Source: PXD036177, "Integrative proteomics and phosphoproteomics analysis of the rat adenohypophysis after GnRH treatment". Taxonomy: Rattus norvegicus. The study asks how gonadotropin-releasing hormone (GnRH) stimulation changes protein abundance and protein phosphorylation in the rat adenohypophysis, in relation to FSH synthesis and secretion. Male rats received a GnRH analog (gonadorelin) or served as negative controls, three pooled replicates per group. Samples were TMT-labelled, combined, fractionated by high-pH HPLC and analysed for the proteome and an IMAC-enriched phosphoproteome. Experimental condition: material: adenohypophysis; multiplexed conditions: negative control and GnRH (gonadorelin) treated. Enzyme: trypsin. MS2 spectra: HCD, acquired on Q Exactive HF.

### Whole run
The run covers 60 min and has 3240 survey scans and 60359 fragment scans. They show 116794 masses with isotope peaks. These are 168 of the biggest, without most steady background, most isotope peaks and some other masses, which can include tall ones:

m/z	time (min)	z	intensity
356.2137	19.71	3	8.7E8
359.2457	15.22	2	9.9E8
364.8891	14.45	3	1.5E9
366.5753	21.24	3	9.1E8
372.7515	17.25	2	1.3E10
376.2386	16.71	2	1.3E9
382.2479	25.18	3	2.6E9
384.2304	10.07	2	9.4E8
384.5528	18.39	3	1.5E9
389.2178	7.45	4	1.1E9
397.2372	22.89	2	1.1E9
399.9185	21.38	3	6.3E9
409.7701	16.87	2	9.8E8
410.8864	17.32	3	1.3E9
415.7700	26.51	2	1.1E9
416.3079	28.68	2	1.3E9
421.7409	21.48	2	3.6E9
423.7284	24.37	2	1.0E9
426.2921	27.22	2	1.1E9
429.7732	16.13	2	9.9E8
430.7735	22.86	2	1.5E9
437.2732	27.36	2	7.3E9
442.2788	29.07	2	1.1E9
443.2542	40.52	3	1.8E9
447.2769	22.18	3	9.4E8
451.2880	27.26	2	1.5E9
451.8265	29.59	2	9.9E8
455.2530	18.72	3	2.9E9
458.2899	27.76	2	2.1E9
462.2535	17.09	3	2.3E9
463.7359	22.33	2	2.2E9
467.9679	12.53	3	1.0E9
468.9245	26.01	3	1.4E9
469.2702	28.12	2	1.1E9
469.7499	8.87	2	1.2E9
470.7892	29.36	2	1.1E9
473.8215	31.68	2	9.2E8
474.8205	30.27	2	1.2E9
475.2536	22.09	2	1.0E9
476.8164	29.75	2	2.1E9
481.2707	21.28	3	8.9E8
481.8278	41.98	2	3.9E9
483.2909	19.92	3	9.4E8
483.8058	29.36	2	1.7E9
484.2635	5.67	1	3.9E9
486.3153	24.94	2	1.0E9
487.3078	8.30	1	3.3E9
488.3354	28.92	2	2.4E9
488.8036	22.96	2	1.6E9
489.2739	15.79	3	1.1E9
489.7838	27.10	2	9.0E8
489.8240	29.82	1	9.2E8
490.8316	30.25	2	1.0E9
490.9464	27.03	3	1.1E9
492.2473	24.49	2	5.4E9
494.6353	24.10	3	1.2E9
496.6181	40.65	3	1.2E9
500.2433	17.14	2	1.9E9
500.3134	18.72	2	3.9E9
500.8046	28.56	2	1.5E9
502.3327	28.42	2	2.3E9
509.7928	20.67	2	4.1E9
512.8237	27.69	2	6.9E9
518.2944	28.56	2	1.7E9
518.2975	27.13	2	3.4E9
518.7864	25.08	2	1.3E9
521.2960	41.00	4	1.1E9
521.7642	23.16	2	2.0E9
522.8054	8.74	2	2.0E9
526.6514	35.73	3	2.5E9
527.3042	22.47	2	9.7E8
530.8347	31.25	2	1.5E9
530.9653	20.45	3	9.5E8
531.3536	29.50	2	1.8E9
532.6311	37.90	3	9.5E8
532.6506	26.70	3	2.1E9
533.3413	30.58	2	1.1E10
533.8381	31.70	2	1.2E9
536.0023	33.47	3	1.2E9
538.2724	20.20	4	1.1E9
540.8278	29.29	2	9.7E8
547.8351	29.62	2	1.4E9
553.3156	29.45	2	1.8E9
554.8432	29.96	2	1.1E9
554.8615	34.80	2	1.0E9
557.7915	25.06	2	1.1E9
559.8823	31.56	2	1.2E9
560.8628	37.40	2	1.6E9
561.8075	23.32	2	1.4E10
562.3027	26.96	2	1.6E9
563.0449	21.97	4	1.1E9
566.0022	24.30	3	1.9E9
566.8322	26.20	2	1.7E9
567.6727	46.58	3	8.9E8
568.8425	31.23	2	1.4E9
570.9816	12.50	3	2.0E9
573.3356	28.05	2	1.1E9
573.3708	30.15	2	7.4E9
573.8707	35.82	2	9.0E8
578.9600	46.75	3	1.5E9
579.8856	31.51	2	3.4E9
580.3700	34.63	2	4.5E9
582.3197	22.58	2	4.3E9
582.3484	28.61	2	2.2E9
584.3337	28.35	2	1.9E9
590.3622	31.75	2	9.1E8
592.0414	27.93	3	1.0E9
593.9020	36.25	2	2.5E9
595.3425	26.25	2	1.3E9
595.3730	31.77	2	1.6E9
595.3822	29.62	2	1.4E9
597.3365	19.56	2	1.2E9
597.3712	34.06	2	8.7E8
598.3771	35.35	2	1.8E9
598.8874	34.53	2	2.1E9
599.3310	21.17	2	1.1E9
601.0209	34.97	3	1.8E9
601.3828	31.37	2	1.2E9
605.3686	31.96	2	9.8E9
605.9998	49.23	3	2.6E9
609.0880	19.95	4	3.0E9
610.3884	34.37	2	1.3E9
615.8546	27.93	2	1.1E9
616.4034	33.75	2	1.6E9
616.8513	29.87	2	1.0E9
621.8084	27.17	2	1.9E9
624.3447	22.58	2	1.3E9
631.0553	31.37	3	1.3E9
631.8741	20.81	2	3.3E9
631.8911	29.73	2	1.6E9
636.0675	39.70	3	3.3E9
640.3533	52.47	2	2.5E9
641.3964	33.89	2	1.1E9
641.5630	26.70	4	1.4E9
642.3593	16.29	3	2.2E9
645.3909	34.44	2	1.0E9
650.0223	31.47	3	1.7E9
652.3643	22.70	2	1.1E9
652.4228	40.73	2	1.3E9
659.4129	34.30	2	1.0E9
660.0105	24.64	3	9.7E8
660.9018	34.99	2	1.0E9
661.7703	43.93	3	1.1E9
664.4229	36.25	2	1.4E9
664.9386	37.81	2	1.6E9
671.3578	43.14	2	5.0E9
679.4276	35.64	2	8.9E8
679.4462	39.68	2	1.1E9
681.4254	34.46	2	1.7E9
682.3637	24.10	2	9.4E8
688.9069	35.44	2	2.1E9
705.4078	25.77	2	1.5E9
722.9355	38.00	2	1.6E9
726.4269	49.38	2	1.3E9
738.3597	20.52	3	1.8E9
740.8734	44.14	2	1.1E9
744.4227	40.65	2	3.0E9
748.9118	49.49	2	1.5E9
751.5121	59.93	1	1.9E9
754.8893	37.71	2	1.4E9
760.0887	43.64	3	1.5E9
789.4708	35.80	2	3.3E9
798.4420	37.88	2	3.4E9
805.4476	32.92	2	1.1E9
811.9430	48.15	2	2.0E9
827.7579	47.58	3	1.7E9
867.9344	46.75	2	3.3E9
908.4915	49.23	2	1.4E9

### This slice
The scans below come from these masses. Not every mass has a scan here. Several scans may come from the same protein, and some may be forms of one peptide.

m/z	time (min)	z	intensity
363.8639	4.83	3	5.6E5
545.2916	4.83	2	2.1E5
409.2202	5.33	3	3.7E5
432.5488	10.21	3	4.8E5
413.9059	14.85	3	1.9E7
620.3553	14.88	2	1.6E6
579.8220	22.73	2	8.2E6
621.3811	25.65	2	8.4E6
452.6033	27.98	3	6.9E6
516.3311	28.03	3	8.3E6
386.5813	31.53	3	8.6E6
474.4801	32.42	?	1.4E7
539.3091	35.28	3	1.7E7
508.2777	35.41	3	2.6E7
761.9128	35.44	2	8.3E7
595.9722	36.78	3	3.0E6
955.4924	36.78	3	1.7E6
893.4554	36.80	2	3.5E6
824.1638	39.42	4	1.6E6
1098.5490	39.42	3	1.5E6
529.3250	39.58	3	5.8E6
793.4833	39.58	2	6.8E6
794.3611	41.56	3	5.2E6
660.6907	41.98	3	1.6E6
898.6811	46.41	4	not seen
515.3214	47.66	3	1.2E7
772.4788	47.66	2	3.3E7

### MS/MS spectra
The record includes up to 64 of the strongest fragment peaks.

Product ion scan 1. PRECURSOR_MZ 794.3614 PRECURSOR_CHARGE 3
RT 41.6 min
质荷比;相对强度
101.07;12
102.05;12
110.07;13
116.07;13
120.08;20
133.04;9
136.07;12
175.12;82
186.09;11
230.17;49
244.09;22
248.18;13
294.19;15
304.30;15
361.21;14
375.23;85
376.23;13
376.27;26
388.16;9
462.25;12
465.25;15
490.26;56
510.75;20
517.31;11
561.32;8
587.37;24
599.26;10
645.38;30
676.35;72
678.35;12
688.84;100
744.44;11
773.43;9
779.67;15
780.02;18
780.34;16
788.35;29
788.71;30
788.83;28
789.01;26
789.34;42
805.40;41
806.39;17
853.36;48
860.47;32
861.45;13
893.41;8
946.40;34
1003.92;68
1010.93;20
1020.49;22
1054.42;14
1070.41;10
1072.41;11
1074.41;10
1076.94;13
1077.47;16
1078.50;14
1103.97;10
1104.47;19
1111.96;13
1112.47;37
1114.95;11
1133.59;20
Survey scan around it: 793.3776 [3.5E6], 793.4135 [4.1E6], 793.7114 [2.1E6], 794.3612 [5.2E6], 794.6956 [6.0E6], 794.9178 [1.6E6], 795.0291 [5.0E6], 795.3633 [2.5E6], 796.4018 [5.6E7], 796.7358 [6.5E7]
Fragment assignments: 101.07 -> imm. Q, 102.05 -> imm. E, 133.04 -> imm. C(cam), 175.12 -> y1, 230.17 -> intact tag, 361.21 -> b1, 375.23 -> y3, 462.25 -> b2, 490.26 -> y4, 561.32 -> b3, 676.35 -> b4, 780.34 -> y14-NH3(2+), 788.35 -> prec-H2O(3+), 788.83 -> y14(2+), 805.40 -> b5, 853.36 -> y15(2+), 1010.93 -> y18(2+), 1074.41 -> y9-H2O
Candidate peptides:
* [TMT6plex]-MTVDESGQLVSC[Carbamidomethyl]SMDDTVR and a sodium ion in place of a proton (+21.982 Da), position not fixed by the fragments	about even
From: WD repeat-containing protein 1 (Wdr1, Q5RKI0), if the peptide is right

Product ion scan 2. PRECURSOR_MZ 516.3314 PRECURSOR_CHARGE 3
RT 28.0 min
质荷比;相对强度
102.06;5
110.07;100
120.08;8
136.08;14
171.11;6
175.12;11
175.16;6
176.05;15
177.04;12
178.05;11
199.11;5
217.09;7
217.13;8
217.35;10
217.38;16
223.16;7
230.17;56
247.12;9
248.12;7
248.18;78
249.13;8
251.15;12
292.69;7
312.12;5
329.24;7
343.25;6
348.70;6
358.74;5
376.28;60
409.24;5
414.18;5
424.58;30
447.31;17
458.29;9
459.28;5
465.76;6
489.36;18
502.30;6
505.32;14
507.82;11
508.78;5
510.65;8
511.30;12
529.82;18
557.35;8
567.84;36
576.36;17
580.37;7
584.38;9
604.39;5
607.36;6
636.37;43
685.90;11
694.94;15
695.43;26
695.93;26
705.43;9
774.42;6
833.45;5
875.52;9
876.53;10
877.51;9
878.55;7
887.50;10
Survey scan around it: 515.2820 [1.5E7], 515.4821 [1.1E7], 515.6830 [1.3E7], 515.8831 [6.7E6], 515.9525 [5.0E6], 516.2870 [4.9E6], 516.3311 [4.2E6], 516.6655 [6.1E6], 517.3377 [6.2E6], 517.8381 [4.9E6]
Fragment assignments: 102.06 -> imm. E, 230.17 -> intact tag, 358.74 -> b2(2+), 376.28 -> y1, 489.36 -> y2, 510.65 -> prec-NH3(3+), 529.82 -> b5(2+), 604.39 -> y3
Candidate peptides:
* [TMT6plex]-K[TMT6plex]ENLDLK[TMT6plex]	highly likely
From: Phosphatidylinositol 3-kinase catalytic subunit type 3 (Pik3c3, O88763)

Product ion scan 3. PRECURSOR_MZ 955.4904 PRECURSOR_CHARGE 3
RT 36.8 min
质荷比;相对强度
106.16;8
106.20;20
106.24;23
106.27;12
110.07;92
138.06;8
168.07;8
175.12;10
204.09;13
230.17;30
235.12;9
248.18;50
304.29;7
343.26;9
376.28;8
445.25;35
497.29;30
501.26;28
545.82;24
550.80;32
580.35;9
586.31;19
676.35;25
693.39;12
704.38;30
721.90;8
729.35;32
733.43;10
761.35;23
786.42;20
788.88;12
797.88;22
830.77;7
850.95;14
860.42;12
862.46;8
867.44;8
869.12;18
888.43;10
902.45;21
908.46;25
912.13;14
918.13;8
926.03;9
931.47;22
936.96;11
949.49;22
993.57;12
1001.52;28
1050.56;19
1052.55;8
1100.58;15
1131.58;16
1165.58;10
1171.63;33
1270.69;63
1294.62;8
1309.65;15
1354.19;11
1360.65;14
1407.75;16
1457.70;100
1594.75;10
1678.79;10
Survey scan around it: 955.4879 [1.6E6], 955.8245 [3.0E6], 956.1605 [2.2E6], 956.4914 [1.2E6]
Fragment assignments: 110.07 -> imm. H, 175.12 -> y1, 230.17 -> intact tag, 235.12 -> internal-HP, 445.25 -> y4, 676.35 -> b4, 704.38 -> b11(2+), 729.35 -> y16(2+), 761.35 -> y8, 788.88 -> y17-H2O(2+), 797.88 -> y17(2+), 860.42 -> y9, 867.44 -> b15(2+), 902.45 -> b6, 931.47 -> y10, 1001.52 -> b7, 1052.55 -> b19(2+), 1100.58 -> b8, 1131.58 -> y12, 1171.63 -> b9, 1270.69 -> b10, 1360.65 -> y15, 1407.75 -> b11, 1457.70 -> y16, 1594.75 -> y17
Candidate peptides:
* [TMT6plex]-PGYEPEVVAVHPGGDTVAVGGSDGNVR	almost certain
From: WD repeat-containing protein 1 (Wdr1, Q5RKI0)

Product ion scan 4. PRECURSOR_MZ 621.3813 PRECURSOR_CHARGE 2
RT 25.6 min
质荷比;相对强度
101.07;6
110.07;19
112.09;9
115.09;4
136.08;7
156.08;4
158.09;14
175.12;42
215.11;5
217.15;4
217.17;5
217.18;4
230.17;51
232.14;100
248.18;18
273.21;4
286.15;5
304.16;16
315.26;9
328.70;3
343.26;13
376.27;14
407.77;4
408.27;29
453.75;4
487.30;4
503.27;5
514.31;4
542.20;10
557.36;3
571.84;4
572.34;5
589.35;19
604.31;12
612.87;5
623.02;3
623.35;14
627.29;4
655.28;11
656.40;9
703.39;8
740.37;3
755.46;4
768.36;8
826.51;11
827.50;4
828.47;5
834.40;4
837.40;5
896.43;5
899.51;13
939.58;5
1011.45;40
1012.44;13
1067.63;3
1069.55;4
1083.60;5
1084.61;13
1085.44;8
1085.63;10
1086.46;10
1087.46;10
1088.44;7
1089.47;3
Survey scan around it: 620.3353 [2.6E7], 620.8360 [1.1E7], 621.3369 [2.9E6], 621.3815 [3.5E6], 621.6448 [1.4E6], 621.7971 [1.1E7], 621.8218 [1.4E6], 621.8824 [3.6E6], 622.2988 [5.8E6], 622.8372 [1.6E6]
Fragment assignments: 101.07 -> imm. Q, 112.09 -> imm. R-NH3, 158.09 -> y1-NH3, 175.12 -> y1, 230.17 -> intact tag, 286.15 -> y2-NH3, 315.26 -> a1, 343.26 -> b1, 487.30 -> y4, 612.87 -> prec-NH3(2+), 656.40 -> b4, 755.46 -> b5, 826.51 -> b6, 828.47 -> y7, 899.51 -> y8, 939.58 -> b7, 1067.63 -> b8
Candidate peptides:
* [TMT6plex]-IANQVAIQR	almost certain
From: Bromodomain containing 1 (Brd1, D3ZUW8)

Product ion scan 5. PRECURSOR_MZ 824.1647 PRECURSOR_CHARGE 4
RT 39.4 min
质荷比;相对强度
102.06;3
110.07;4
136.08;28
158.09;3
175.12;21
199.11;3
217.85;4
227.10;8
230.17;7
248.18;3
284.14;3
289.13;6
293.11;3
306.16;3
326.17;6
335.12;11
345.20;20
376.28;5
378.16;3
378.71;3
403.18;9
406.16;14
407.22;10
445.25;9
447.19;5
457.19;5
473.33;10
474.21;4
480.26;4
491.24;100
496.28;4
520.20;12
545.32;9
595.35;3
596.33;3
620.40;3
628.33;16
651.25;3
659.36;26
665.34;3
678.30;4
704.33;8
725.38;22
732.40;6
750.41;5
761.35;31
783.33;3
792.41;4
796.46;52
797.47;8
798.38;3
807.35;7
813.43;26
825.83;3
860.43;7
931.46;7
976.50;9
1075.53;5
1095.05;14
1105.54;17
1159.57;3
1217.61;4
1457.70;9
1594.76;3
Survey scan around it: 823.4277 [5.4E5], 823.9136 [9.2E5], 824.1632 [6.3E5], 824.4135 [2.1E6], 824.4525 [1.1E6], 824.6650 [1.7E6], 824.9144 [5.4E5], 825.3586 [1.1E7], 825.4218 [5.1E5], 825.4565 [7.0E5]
Relative to scan 3, the neutral mass is about 429.18 Da heavier. The peaks in common include that scan's y1, y4, y8, y9, y10, y16 and y17. Moved by the same mass: scan 3's b4 to 1105.54 (b8 here).
Fragment assignments: 102.06 -> imm. E, 110.07 -> imm. H, 136.08 -> imm. Y, 158.09 -> y1-NH3, 175.12 -> y1, 230.17 -> intact tag, 326.17 -> internal-PEV, 445.25 -> y4, 447.19 -> internal-PGYE, 496.28 -> internal-PEVVA, 545.32 -> b3, 595.35 -> internal-PEVVAV, 659.36 -> b4, 704.33 -> y7, 761.35 -> y8, 813.43 -> b6, 860.43 -> y9, 931.46 -> y10, 976.50 -> b7, 1095.05 -> y23(2+), 1105.54 -> b8, 1159.57 -> y24(2+), 1217.61 -> b22(2+), 1457.70 -> y16, 1594.76 -> y17
Candidate peptides:
* [TMT6plex]-SIDNPGYEPEVVAVHPGGDTVAVGGSDGNVR	highly likely
From: WD repeat-containing protein 1 (Wdr1, Q5RKI0)

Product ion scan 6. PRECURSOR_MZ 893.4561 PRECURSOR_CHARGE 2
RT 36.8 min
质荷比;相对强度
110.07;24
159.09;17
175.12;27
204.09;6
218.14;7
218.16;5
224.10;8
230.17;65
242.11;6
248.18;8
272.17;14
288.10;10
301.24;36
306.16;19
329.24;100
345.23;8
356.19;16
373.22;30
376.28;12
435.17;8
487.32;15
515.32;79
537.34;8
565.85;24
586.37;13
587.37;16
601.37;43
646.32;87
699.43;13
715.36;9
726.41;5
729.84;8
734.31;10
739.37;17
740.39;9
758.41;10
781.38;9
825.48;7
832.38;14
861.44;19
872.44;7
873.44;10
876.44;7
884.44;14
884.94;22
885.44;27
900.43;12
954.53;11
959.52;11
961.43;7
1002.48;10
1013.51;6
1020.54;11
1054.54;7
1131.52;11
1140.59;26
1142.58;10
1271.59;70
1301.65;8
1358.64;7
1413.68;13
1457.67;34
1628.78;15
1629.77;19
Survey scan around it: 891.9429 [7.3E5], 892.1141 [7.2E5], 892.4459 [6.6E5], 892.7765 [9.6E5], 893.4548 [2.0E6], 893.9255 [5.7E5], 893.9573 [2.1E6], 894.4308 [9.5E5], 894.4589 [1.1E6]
Fragment assignments: 159.09 -> imm. W, 175.12 -> y1, 230.17 -> intact tag, 301.24 -> a1, 329.24 -> b1, 356.19 -> y3-NH3, 373.22 -> y3, 487.32 -> a2, 515.32 -> b2, 646.32 -> y6, 726.41 -> b4, 825.48 -> b5, 832.38 -> y8, 884.44 -> prec-H2O(2+), 884.94 -> prec-NH3(2+), 885.44 -> prec-NH3(2+)+i, 954.53 -> b6, 961.43 -> y9, 1140.59 -> b8, 1271.59 -> y12, 1413.68 -> b11, 1457.67 -> y13
Candidate peptides:
* [TMT6plex]-VWPNVEADGSEPTR	almost certain
From: Phosphatidylinositol 3-kinase catalytic subunit type 3 (Pik3c3, O88763)

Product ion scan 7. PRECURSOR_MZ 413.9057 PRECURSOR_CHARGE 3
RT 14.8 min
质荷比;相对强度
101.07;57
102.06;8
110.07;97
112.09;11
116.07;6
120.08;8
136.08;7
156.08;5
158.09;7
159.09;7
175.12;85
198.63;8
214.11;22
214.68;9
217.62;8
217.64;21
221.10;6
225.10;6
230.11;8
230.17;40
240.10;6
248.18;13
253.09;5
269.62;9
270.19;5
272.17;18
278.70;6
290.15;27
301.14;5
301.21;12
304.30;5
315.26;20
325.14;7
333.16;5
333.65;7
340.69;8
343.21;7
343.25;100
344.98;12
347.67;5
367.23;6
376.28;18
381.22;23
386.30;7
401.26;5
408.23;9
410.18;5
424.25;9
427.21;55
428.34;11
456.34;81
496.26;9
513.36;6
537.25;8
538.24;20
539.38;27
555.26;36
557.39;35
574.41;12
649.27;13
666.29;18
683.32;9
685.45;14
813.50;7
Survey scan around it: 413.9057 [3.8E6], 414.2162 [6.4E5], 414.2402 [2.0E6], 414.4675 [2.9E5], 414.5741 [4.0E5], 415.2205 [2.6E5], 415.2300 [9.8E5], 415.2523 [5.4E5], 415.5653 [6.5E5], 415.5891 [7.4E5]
Fragment assignments: 101.07 -> imm. Q, 110.07 -> imm. H, 112.09 -> imm. R-NH3, 158.09 -> y1-NH3, 175.12 -> y1, 214.11 -> y3(2+), 225.10 -> internal-HD-CO, 230.11 -> internal-TQ, 230.17 -> intact tag, 253.09 -> internal-HD, 269.62 -> y4-NH3(2+), 290.15 -> y2, 315.26 -> a1, 333.16 -> y5-H2O(2+), 333.65 -> y5-NH3(2+), 343.25 -> b1, 408.23 -> prec-NH3(3+), 410.18 -> y3-NH3, 427.21 -> y3, 428.34 -> a2, 456.34 -> b2, 537.25 -> y4-H2O, 538.24 -> y4-NH3, 539.38 -> b3-H2O, 555.26 -> y4, 557.39 -> b3, 666.29 -> y5-NH3, 683.32 -> y5, 685.45 -> b4, 813.50 -> b5
Candidate peptides:
* [TMT6plex]-LITQQHDR	almost certain
From: GRIP and coiled-coil domain-containing protein 1 (Gcc1, A6IEA5)

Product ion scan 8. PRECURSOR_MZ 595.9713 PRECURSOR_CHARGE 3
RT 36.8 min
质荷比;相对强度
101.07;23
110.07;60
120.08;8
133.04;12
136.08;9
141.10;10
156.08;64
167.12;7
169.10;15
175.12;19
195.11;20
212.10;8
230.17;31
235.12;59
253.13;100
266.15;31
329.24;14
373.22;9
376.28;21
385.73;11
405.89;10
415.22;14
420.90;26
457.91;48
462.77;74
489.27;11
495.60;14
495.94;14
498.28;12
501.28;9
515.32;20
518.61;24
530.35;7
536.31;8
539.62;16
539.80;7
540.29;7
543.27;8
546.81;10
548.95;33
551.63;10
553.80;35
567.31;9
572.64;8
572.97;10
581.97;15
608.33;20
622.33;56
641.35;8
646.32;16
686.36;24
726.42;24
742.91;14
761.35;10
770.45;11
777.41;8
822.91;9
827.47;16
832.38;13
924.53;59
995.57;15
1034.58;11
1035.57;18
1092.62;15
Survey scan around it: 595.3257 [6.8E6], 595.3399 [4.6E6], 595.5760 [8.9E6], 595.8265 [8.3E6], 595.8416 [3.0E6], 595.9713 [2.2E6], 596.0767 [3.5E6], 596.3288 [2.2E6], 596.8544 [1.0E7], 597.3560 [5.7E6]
The same neutral mass as scan 6, at another charge and at about the same time. Shared peaks include scan 6's b1, b2, b4, y1, y3, y6 and y8.
Fragment assignments: 175.12 -> y1, 230.17 -> intact tag, 329.24 -> b1, 373.22 -> y3, 515.32 -> b2, 646.32 -> y6, 726.42 -> b4, 761.35 -> y7, 832.38 -> y8
Candidate peptides:
* [TMT6plex]-VWPNVEADGSEPTR	highly likely
From: Phosphatidylinositol 3-kinase catalytic subunit type 3 (Pik3c3, O88763)

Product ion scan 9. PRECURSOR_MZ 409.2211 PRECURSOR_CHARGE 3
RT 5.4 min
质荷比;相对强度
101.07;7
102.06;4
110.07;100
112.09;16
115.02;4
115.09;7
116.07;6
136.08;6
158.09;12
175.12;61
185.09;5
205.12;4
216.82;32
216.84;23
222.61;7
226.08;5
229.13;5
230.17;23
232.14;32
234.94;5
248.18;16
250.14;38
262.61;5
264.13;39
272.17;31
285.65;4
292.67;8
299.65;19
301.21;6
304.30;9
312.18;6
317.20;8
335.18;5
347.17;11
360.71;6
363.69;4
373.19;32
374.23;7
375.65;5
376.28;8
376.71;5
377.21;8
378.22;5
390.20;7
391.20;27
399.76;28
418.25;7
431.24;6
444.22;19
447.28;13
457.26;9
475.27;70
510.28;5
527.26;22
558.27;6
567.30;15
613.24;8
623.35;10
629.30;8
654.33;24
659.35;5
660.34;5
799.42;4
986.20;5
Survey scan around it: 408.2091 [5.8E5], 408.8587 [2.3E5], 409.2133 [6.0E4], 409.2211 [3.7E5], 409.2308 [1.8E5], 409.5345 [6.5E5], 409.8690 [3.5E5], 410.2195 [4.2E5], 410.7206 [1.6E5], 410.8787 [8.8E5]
Fragment assignments: 110.07 -> imm. H, 112.09 -> imm. R-NH3, 158.09 -> y1-NH3, 175.12 -> y1, 205.12 -> y3(2+), 230.17 -> intact tag, 272.17 -> y2, 317.20 -> b1, 418.25 -> b2, 447.28 -> a3, 457.26 -> b3-H2O, 475.27 -> b3, 510.28 -> y4, 567.30 -> y5, 654.33 -> y6, 659.35 -> b5, 799.42 -> b7-H2O
Candidate peptides:
* [TMT6plex]-STGPSGTHPR	almost certain
From: Zinc finger-containing ubiquitin peptidase 1 (Zup1, Q5U2S3)

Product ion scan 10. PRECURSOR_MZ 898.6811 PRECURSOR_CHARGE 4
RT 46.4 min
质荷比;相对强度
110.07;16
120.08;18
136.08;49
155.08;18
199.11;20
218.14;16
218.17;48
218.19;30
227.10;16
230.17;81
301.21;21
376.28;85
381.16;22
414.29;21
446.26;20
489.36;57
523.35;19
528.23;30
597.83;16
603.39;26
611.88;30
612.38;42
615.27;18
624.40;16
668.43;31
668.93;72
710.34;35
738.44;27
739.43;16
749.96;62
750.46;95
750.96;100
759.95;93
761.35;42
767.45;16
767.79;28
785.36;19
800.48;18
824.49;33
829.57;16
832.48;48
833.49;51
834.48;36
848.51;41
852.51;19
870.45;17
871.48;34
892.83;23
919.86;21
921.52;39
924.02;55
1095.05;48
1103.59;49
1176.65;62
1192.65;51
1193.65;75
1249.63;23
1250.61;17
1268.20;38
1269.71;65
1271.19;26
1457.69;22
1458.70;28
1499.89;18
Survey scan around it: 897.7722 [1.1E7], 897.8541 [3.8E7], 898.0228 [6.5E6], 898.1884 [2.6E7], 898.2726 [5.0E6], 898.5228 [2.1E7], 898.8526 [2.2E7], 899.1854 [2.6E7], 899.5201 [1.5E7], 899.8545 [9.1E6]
Fragment assignments: 110.07 -> imm. H, 120.08 -> imm. F, 136.08 -> imm. Y, 230.17 -> intact tag, 381.16 -> b1, 528.23 -> b2, 615.27 -> b3, 710.34 -> b4-H2O, 761.35 -> y8, 1095.05 -> y23(2+), 1457.69 -> y16, 1458.70 -> y16+i
Candidate peptides:
* [TMT6plex]-C[Trioxidation]FSIDNPGYEPEVVAVHPGGDTVAVGGSDGNVR	about even
From: WD repeat-containing protein 1 (Wdr1, Q5RKI0), if the peptide is right

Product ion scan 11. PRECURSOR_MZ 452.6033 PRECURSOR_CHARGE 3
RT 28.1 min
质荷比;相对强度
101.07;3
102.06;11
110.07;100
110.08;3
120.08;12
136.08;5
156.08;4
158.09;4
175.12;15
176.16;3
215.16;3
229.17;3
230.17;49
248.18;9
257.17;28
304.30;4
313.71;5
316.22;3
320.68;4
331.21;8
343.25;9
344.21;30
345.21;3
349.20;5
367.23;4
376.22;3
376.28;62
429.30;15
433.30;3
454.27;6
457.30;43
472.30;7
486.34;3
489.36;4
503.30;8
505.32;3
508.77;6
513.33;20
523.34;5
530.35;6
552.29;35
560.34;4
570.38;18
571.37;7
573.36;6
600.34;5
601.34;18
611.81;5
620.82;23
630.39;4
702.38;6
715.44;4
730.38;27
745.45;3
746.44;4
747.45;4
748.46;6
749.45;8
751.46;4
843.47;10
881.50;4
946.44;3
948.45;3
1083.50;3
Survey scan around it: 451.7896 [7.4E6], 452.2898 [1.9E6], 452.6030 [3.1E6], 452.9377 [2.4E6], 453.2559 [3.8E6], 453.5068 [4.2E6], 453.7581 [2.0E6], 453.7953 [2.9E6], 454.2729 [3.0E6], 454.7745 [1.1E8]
Fragment assignments: 102.06 -> imm. E, 110.07 -> imm. H, 230.17 -> intact tag, 257.17 -> y2(2+), 313.71 -> y3(2+), 343.25 -> b1, 376.28 -> y1, 472.30 -> b2, 513.33 -> y2, 601.34 -> b3, 702.38 -> a4, 730.38 -> b4, 843.47 -> b5
Candidate peptides:
* [TMT6plex]-LEEELHK[TMT6plex]	highly likely
From: GRIP and coiled-coil domain-containing protein 1 (Gcc1, A6IEA5)

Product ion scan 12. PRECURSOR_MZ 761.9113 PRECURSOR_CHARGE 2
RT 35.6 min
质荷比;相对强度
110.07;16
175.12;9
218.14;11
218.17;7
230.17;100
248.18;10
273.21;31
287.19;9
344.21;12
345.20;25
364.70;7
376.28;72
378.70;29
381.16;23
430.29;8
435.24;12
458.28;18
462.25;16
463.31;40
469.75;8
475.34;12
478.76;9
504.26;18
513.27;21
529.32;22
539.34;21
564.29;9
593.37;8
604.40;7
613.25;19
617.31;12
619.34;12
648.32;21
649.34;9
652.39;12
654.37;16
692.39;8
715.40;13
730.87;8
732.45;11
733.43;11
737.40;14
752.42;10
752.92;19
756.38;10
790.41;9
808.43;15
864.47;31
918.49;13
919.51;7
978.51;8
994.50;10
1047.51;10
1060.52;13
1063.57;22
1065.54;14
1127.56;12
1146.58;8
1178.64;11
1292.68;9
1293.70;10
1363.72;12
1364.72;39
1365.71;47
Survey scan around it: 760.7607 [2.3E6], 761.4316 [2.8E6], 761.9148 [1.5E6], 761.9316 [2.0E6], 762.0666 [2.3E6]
Fragment assignments: 230.17 -> intact tag, 345.20 -> b1, 376.28 -> y1, 430.29 -> a2, 458.28 -> b2, 463.31 -> y2, 529.32 -> b3, 715.40 -> b4, 752.92 -> prec-H2O(2+), 790.41 -> y5-H2O, 808.43 -> y5, 994.50 -> y6, 1060.52 -> b7, 1065.54 -> y7, 1178.64 -> y8
Candidate peptides:
* [TMT6plex]-DIAWTEDSK[TMT6plex]	almost certain
From: WD repeat-containing protein 1 (Wdr1, Q5RKI0)

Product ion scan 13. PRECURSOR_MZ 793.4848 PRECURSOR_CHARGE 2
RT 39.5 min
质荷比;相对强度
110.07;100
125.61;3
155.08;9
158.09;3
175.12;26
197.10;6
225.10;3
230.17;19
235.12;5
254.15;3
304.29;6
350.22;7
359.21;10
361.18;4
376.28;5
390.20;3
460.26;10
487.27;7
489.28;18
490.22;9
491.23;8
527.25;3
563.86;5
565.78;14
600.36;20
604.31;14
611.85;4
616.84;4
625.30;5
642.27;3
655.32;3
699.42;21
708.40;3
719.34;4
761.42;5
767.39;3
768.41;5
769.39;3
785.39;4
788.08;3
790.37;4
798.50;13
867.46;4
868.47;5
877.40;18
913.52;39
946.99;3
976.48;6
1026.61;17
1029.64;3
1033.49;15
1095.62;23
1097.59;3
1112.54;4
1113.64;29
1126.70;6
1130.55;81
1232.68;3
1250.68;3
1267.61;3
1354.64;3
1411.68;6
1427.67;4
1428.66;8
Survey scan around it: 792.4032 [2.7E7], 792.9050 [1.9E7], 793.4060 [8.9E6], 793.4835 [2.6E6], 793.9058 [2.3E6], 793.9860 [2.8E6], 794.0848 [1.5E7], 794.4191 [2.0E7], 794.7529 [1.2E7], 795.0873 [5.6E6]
Fragment assignments: 230.17 -> intact tag, 359.21 -> b1, 376.28 -> y1, 460.26 -> b2, 563.86 -> y9(2+), 1029.64 -> y8, 1126.70 -> y9
Candidate peptides:
* [TMT6plex]-ETPPAALITSK[TMT6plex]	highly likely
From: Protein PRRC2A (Prrc2a, Q6MG48)
Likely co-fragmented peptide: [TMT6plex]-EQIVVDLSHPGVSADDQVSR (3+), giving 175.12 -> y1, 487.27 -> b2, 489.28 -> y4, 600.36 -> b3, 604.31 -> y5, 699.42 -> b4, 790.37 -> y7, 798.50 -> b5, 877.40 -> y8, 913.52 -> b6, 1026.61 -> b7, 1033.49 -> y10, 1113.64 -> b8, 1130.55 -> y11, 1354.64 -> y13

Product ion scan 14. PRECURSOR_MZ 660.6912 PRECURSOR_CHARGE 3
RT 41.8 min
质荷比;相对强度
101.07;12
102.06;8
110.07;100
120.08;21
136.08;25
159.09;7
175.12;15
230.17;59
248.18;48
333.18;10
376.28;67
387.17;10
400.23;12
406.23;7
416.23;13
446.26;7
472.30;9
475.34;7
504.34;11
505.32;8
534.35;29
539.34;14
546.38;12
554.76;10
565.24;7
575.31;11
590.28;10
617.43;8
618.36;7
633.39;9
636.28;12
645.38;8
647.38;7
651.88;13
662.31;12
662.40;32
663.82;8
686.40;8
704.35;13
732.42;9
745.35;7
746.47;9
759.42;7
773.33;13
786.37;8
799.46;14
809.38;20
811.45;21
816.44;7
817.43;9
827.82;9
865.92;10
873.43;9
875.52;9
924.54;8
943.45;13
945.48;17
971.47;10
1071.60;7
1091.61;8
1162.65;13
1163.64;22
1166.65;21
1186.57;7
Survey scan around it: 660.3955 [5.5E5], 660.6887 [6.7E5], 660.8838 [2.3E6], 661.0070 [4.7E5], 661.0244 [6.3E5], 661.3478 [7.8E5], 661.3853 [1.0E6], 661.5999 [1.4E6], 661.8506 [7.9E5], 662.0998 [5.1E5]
Fragment assignments: 101.07 -> imm. Q, 102.06 -> imm. E, 110.07 -> imm. H, 175.12 -> y1, 230.17 -> intact tag, 387.17 -> y7(2+), 472.30 -> b2, 565.24 -> y5, 636.28 -> y6, 773.33 -> y7, 811.45 -> b6, 924.54 -> b7, 943.45 -> y9
Candidate peptides:
* [TMT6plex]-ELPGGQLLAVHAGSMDR	almost certain
From: CDK2-associated and cullin domain-containing protein 1 (Cacul1, Q5XI53)

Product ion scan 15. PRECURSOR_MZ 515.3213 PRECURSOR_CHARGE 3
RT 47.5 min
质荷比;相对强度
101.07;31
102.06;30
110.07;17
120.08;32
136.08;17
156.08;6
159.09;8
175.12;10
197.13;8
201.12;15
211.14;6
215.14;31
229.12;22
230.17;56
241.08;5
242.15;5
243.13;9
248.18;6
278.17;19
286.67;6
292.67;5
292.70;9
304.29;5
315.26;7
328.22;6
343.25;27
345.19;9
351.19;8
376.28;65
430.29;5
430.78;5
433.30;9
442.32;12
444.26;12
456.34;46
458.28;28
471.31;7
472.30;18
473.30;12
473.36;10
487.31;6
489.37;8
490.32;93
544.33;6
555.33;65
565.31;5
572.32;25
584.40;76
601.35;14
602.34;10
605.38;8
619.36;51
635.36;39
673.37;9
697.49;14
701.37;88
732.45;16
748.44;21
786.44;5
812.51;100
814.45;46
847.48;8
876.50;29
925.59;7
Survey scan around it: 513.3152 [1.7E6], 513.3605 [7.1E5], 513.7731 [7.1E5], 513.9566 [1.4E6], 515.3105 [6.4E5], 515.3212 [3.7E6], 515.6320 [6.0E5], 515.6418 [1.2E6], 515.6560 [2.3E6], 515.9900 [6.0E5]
Fragment assignments: 101.07 -> imm. Q, 102.06 -> imm. E, 230.17 -> intact tag, 315.26 -> a1, 343.25 -> b1, 376.28 -> y1, 456.34 -> b2, 473.30 -> y2-NH3, 490.32 -> y2, 584.40 -> b3, 601.35 -> y8(2+), 619.36 -> y3, 697.49 -> b4, 732.45 -> y4, 812.51 -> b5, 847.48 -> y5, 925.59 -> b6
Candidate peptides:
* [TMT6plex]-ILQLDLENK[TMT6plex]	almost certain
From: GRIP and coiled-coil domain-containing protein 1 (Gcc1, A6IEA5)

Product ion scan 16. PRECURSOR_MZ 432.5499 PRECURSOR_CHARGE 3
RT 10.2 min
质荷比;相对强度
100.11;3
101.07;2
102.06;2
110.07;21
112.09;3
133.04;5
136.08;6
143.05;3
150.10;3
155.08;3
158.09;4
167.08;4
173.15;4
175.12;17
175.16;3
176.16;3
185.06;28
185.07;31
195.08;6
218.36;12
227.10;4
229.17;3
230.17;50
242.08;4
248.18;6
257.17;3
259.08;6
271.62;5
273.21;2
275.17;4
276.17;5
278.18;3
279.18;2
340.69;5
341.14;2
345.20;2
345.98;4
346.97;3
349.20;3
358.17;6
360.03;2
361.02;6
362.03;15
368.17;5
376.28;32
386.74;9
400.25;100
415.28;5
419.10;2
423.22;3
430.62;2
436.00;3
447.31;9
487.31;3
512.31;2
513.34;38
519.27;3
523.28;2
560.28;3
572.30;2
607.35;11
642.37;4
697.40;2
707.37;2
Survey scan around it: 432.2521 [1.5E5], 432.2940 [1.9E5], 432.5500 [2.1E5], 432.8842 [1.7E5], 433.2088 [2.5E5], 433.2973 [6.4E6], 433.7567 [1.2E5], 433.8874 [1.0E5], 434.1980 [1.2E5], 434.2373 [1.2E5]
Fragment assignments: -
Candidate peptides: unidentified

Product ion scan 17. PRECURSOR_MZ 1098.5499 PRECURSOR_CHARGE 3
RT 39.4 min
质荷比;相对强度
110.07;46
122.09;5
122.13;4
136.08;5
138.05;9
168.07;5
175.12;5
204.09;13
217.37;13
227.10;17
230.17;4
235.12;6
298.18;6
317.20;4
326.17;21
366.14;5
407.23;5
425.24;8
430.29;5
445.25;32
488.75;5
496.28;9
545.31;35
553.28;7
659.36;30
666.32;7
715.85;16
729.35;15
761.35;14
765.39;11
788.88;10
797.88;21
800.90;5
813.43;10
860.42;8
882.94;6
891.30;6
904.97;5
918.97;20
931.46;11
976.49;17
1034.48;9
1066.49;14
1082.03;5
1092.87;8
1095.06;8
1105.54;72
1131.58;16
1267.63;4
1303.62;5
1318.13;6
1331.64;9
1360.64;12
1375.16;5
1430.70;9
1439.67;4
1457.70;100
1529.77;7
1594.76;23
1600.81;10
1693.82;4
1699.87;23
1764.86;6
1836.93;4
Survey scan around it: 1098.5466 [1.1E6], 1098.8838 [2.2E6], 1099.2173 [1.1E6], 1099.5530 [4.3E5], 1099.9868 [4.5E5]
Same neutral mass as scan 5, at another charge and at about the same time. The peaks in common include that scan's y1, y4, y8, y9, y10, y16, y17 and y23(2+).
Fragment assignments: 110.07 -> imm. H, 136.08 -> imm. Y, 175.12 -> y1, 227.10 -> internal-EP, 230.17 -> intact tag, 235.12 -> internal-HP, 317.20 -> b1, 326.17 -> internal-PEV, 425.24 -> internal-PEVV, 430.29 -> b2, 445.25 -> y4, 496.28 -> internal-PEVVA, 545.31 -> b3, 659.36 -> b4, 729.35 -> y16(2+), 761.35 -> y8, 788.88 -> y17-H2O(2+), 797.88 -> y17(2+), 813.43 -> b6, 860.42 -> y9, 882.94 -> y19(2+), 918.97 -> b15(2+), 931.46 -> y10, 976.49 -> b7, 1082.03 -> b19(2+), 1092.87 -> prec-NH3(3+), 1095.06 -> y23(2+), 1105.54 -> b8, 1131.58 -> y12, 1303.62 -> y14, 1318.13 -> y27(2+), 1331.64 -> b10, 1360.64 -> y15, 1375.16 -> y28(2+), 1430.70 -> b11, 1457.70 -> y16, 1529.77 -> b12, 1594.76 -> y17, 1600.81 -> b13, 1693.82 -> y18, 1699.87 -> b14, 1764.86 -> y19, 1836.93 -> b15
Candidate peptides:
* [TMT6plex]-SIDNPGYEPEVVAVHPGGDTVAVGGSDGNVR	almost certain
From: WD repeat-containing protein 1 (Wdr1, Q5RKI0)

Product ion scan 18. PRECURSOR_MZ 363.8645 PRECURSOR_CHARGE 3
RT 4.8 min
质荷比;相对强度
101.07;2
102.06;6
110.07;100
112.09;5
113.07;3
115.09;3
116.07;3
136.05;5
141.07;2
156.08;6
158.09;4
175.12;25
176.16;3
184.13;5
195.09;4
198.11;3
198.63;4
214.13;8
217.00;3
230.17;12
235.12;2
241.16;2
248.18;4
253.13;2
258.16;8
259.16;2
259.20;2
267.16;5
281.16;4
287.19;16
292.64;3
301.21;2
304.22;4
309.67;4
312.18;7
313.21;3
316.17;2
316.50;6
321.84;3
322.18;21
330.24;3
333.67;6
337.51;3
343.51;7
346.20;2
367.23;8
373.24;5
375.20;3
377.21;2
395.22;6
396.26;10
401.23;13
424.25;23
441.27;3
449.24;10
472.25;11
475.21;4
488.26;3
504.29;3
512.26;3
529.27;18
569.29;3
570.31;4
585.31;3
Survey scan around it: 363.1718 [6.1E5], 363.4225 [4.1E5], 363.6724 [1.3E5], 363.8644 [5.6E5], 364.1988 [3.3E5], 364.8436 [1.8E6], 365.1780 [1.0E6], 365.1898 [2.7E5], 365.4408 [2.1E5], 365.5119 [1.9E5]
Fragment assignments: 102.06 -> imm. E, 110.07 -> imm. H, 112.09 -> imm. R-NH3, 158.09 -> y1-NH3, 175.12 -> y1, 195.09 -> internal-HG, 230.17 -> intact tag, 259.20 -> a1, 281.16 -> b3(2+), 287.19 -> b1, 309.67 -> b4(2+), 333.67 -> y6(2+), 375.20 -> y3, 396.26 -> a2, 424.25 -> b2, 472.25 -> y4, 529.27 -> y5
Candidate peptides:
* [TMT6plex]-GHHGPAER	almost certain
From: Mitogen-activated protein kinase kinase kinase kinase (Map4k2, A6HZG5)

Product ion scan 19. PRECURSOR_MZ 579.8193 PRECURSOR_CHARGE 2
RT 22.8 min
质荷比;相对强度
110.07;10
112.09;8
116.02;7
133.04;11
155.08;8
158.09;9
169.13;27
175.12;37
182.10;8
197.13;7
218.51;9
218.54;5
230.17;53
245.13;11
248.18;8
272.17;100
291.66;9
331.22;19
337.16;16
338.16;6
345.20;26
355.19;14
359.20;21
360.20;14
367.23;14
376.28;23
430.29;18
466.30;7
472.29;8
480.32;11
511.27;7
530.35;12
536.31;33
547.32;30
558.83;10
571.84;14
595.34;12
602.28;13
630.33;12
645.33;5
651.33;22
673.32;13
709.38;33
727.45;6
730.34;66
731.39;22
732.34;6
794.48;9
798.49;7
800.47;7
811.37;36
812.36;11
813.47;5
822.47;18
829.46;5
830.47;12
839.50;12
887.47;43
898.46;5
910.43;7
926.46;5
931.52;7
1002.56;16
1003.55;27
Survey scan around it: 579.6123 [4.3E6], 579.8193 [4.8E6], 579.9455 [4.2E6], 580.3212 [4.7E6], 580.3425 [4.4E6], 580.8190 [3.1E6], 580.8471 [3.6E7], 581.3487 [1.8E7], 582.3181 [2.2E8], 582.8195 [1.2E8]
Fragment assignments: -
Candidate peptides: no reliable match
Part of the spectrum fits: [TMT6plex]-DPC[Carbamidomethyl]AGPVC[Carbamidomethyl]DC[Carbamidomethyl]K[TMT6plex] (3+), giving 376.28 -> y1, 536.31 -> y2, 602.28 -> b3, 651.33 -> y3, 673.32 -> b4, 730.34 -> b5, 811.37 -> y4, 910.43 -> y5, 926.46 -> b7

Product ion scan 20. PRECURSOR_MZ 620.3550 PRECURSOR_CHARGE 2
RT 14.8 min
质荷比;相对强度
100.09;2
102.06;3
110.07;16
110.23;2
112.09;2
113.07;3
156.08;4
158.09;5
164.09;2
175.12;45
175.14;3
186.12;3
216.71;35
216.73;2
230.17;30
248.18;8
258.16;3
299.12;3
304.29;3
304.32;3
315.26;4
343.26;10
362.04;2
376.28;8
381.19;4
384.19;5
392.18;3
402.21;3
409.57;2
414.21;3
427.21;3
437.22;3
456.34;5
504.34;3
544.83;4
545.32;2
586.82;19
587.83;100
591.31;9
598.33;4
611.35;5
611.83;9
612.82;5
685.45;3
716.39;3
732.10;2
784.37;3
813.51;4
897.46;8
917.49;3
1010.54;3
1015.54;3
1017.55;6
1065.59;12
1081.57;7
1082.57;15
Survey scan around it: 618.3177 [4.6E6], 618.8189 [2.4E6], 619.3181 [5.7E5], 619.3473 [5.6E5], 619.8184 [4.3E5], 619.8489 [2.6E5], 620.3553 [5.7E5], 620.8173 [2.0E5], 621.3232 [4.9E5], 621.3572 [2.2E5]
Same neutral mass as scan 7, at another charge and at about the same time. Recurring here: that scan's b1, b2, b4, b5, y1 and y3.
Fragment assignments: 110.07 -> imm. H, 112.09 -> imm. R-NH3, 158.09 -> y1-NH3, 175.12 -> y1, 230.17 -> intact tag, 315.26 -> a1, 343.26 -> b1, 427.21 -> y3, 456.34 -> b2, 611.35 -> prec-H2O(2+), 611.83 -> prec-NH3(2+), 685.45 -> b4, 784.37 -> y6, 813.51 -> b5, 897.46 -> y7, 1065.59 -> b7
Candidate peptides:
* [TMT6plex]-LITQQHDR	highly likely
From: GRIP and coiled-coil domain-containing protein 1 (Gcc1, A6IEA5)

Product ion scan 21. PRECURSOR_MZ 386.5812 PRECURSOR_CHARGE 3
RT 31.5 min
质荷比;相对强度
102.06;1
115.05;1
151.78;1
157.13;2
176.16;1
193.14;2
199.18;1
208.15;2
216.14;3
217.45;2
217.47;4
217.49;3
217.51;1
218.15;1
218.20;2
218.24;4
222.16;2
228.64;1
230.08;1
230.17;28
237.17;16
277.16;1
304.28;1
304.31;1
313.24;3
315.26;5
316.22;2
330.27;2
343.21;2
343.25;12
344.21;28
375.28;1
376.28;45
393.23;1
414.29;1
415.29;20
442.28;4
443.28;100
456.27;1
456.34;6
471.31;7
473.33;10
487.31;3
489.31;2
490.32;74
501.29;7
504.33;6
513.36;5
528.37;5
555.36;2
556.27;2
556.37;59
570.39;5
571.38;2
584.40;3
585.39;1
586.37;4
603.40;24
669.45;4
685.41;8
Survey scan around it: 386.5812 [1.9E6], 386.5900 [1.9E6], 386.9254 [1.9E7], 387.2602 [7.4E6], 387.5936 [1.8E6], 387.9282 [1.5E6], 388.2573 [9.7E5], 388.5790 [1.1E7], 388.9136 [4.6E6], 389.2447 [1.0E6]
Fragment assignments: 230.08 -> internal-GGD, 230.17 -> intact tag, 237.17 -> y2(2+), 315.26 -> a1, 343.25 -> b1, 376.28 -> y1, 456.34 -> b2, 473.33 -> y2, 513.36 -> b3, 570.39 -> b4, 685.41 -> b5
Candidate peptides:
* [TMT6plex]-ILGGDPK[TMT6plex]	almost certain
From: WD repeat-containing protein 1 (Wdr1, Q5RKI0)

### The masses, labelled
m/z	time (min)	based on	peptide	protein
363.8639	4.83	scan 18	[TMT6plex]-GHHGPAER	Map4k2
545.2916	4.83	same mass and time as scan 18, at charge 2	[TMT6plex]-GHHGPAER	Map4k2
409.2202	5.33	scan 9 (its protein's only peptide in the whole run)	[TMT6plex]-STGPSGTHPR	Zup1 (rests on one peptide)
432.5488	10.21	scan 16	unlabelled	-
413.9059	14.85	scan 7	[TMT6plex]-LITQQHDR	Gcc1
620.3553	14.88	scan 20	[TMT6plex]-LITQQHDR	Gcc1
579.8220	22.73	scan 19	unlabelled	-
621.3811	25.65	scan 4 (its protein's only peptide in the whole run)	[TMT6plex]-IANQVAIQR	Brd1 (rests on one peptide)
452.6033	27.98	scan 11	[TMT6plex]-LEEELHK[TMT6plex]	Gcc1
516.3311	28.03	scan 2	[TMT6plex]-K[TMT6plex]ENLDLK[TMT6plex]	Pik3c3
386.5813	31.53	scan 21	[TMT6plex]-ILGGDPK[TMT6plex]	Wdr1
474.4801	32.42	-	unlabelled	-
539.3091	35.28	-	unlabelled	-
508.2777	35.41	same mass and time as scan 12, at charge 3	[TMT6plex]-DIAWTEDSK[TMT6plex]	Wdr1
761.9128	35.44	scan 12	[TMT6plex]-DIAWTEDSK[TMT6plex]	Wdr1
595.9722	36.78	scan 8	[TMT6plex]-VWPNVEADGSEPTR	Pik3c3
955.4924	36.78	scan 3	[TMT6plex]-PGYEPEVVAVHPGGDTVAVGGSDGNVR	Wdr1
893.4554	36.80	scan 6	[TMT6plex]-VWPNVEADGSEPTR	Pik3c3
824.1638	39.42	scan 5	[TMT6plex]-SIDNPGYEPEVVAVHPGGDTVAVGGSDGNVR	Wdr1
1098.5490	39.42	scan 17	[TMT6plex]-SIDNPGYEPEVVAVHPGGDTVAVGGSDGNVR	Wdr1
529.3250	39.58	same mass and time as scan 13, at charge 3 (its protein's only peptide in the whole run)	[TMT6plex]-ETPPAALITSK[TMT6plex]	Prrc2a (rests on one peptide)
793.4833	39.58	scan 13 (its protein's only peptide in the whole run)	[TMT6plex]-ETPPAALITSK[TMT6plex]	Prrc2a (rests on one peptide)
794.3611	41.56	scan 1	[TMT6plex]-MTVDESGQLVSC[Carbamidomethyl]SMDDTVR with a sodium ion in place of a proton (+21.982 Da); the site is not settled (only a guess)	Wdr1, if the peptide is right
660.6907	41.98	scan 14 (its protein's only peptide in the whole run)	[TMT6plex]-ELPGGQLLAVHAGSMDR	Cacul1 (rests on one peptide)
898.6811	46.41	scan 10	[TMT6plex]-C[Trioxidation]FSIDNPGYEPEVVAVHPGGDTVAVGGSDGNVR (only a guess)	Wdr1, if the peptide is right
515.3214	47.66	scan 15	[TMT6plex]-ILQLDLENK[TMT6plex]	Gcc1
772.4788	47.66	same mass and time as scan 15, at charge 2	[TMT6plex]-ILQLDLENK[TMT6plex]	Gcc1

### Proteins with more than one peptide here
- Scans 2, 6 and 8: 2 peptides of Phosphatidylinositol 3-kinase catalytic subunit type 3 (Pik3c3, O88763). These scans cover residues 145-158 and 660-666 of its 887 residues.
- Scans 3, 5, 12, 17 and 21: 4 peptides of WD repeat-containing protein 1 (Wdr1, Q5RKI0). These scans cover residues 22-28, 107-115 and 440-470 of its 606 residues. Scans 1 and 10 may belong here too.
- Scans 7, 11, 15 and 20: 3 peptides of GRIP and coiled-coil domain-containing protein 1 (Gcc1, A6IEA5). These scans cover residues 229-236, 398-406 and 581-587 of its 778 residues.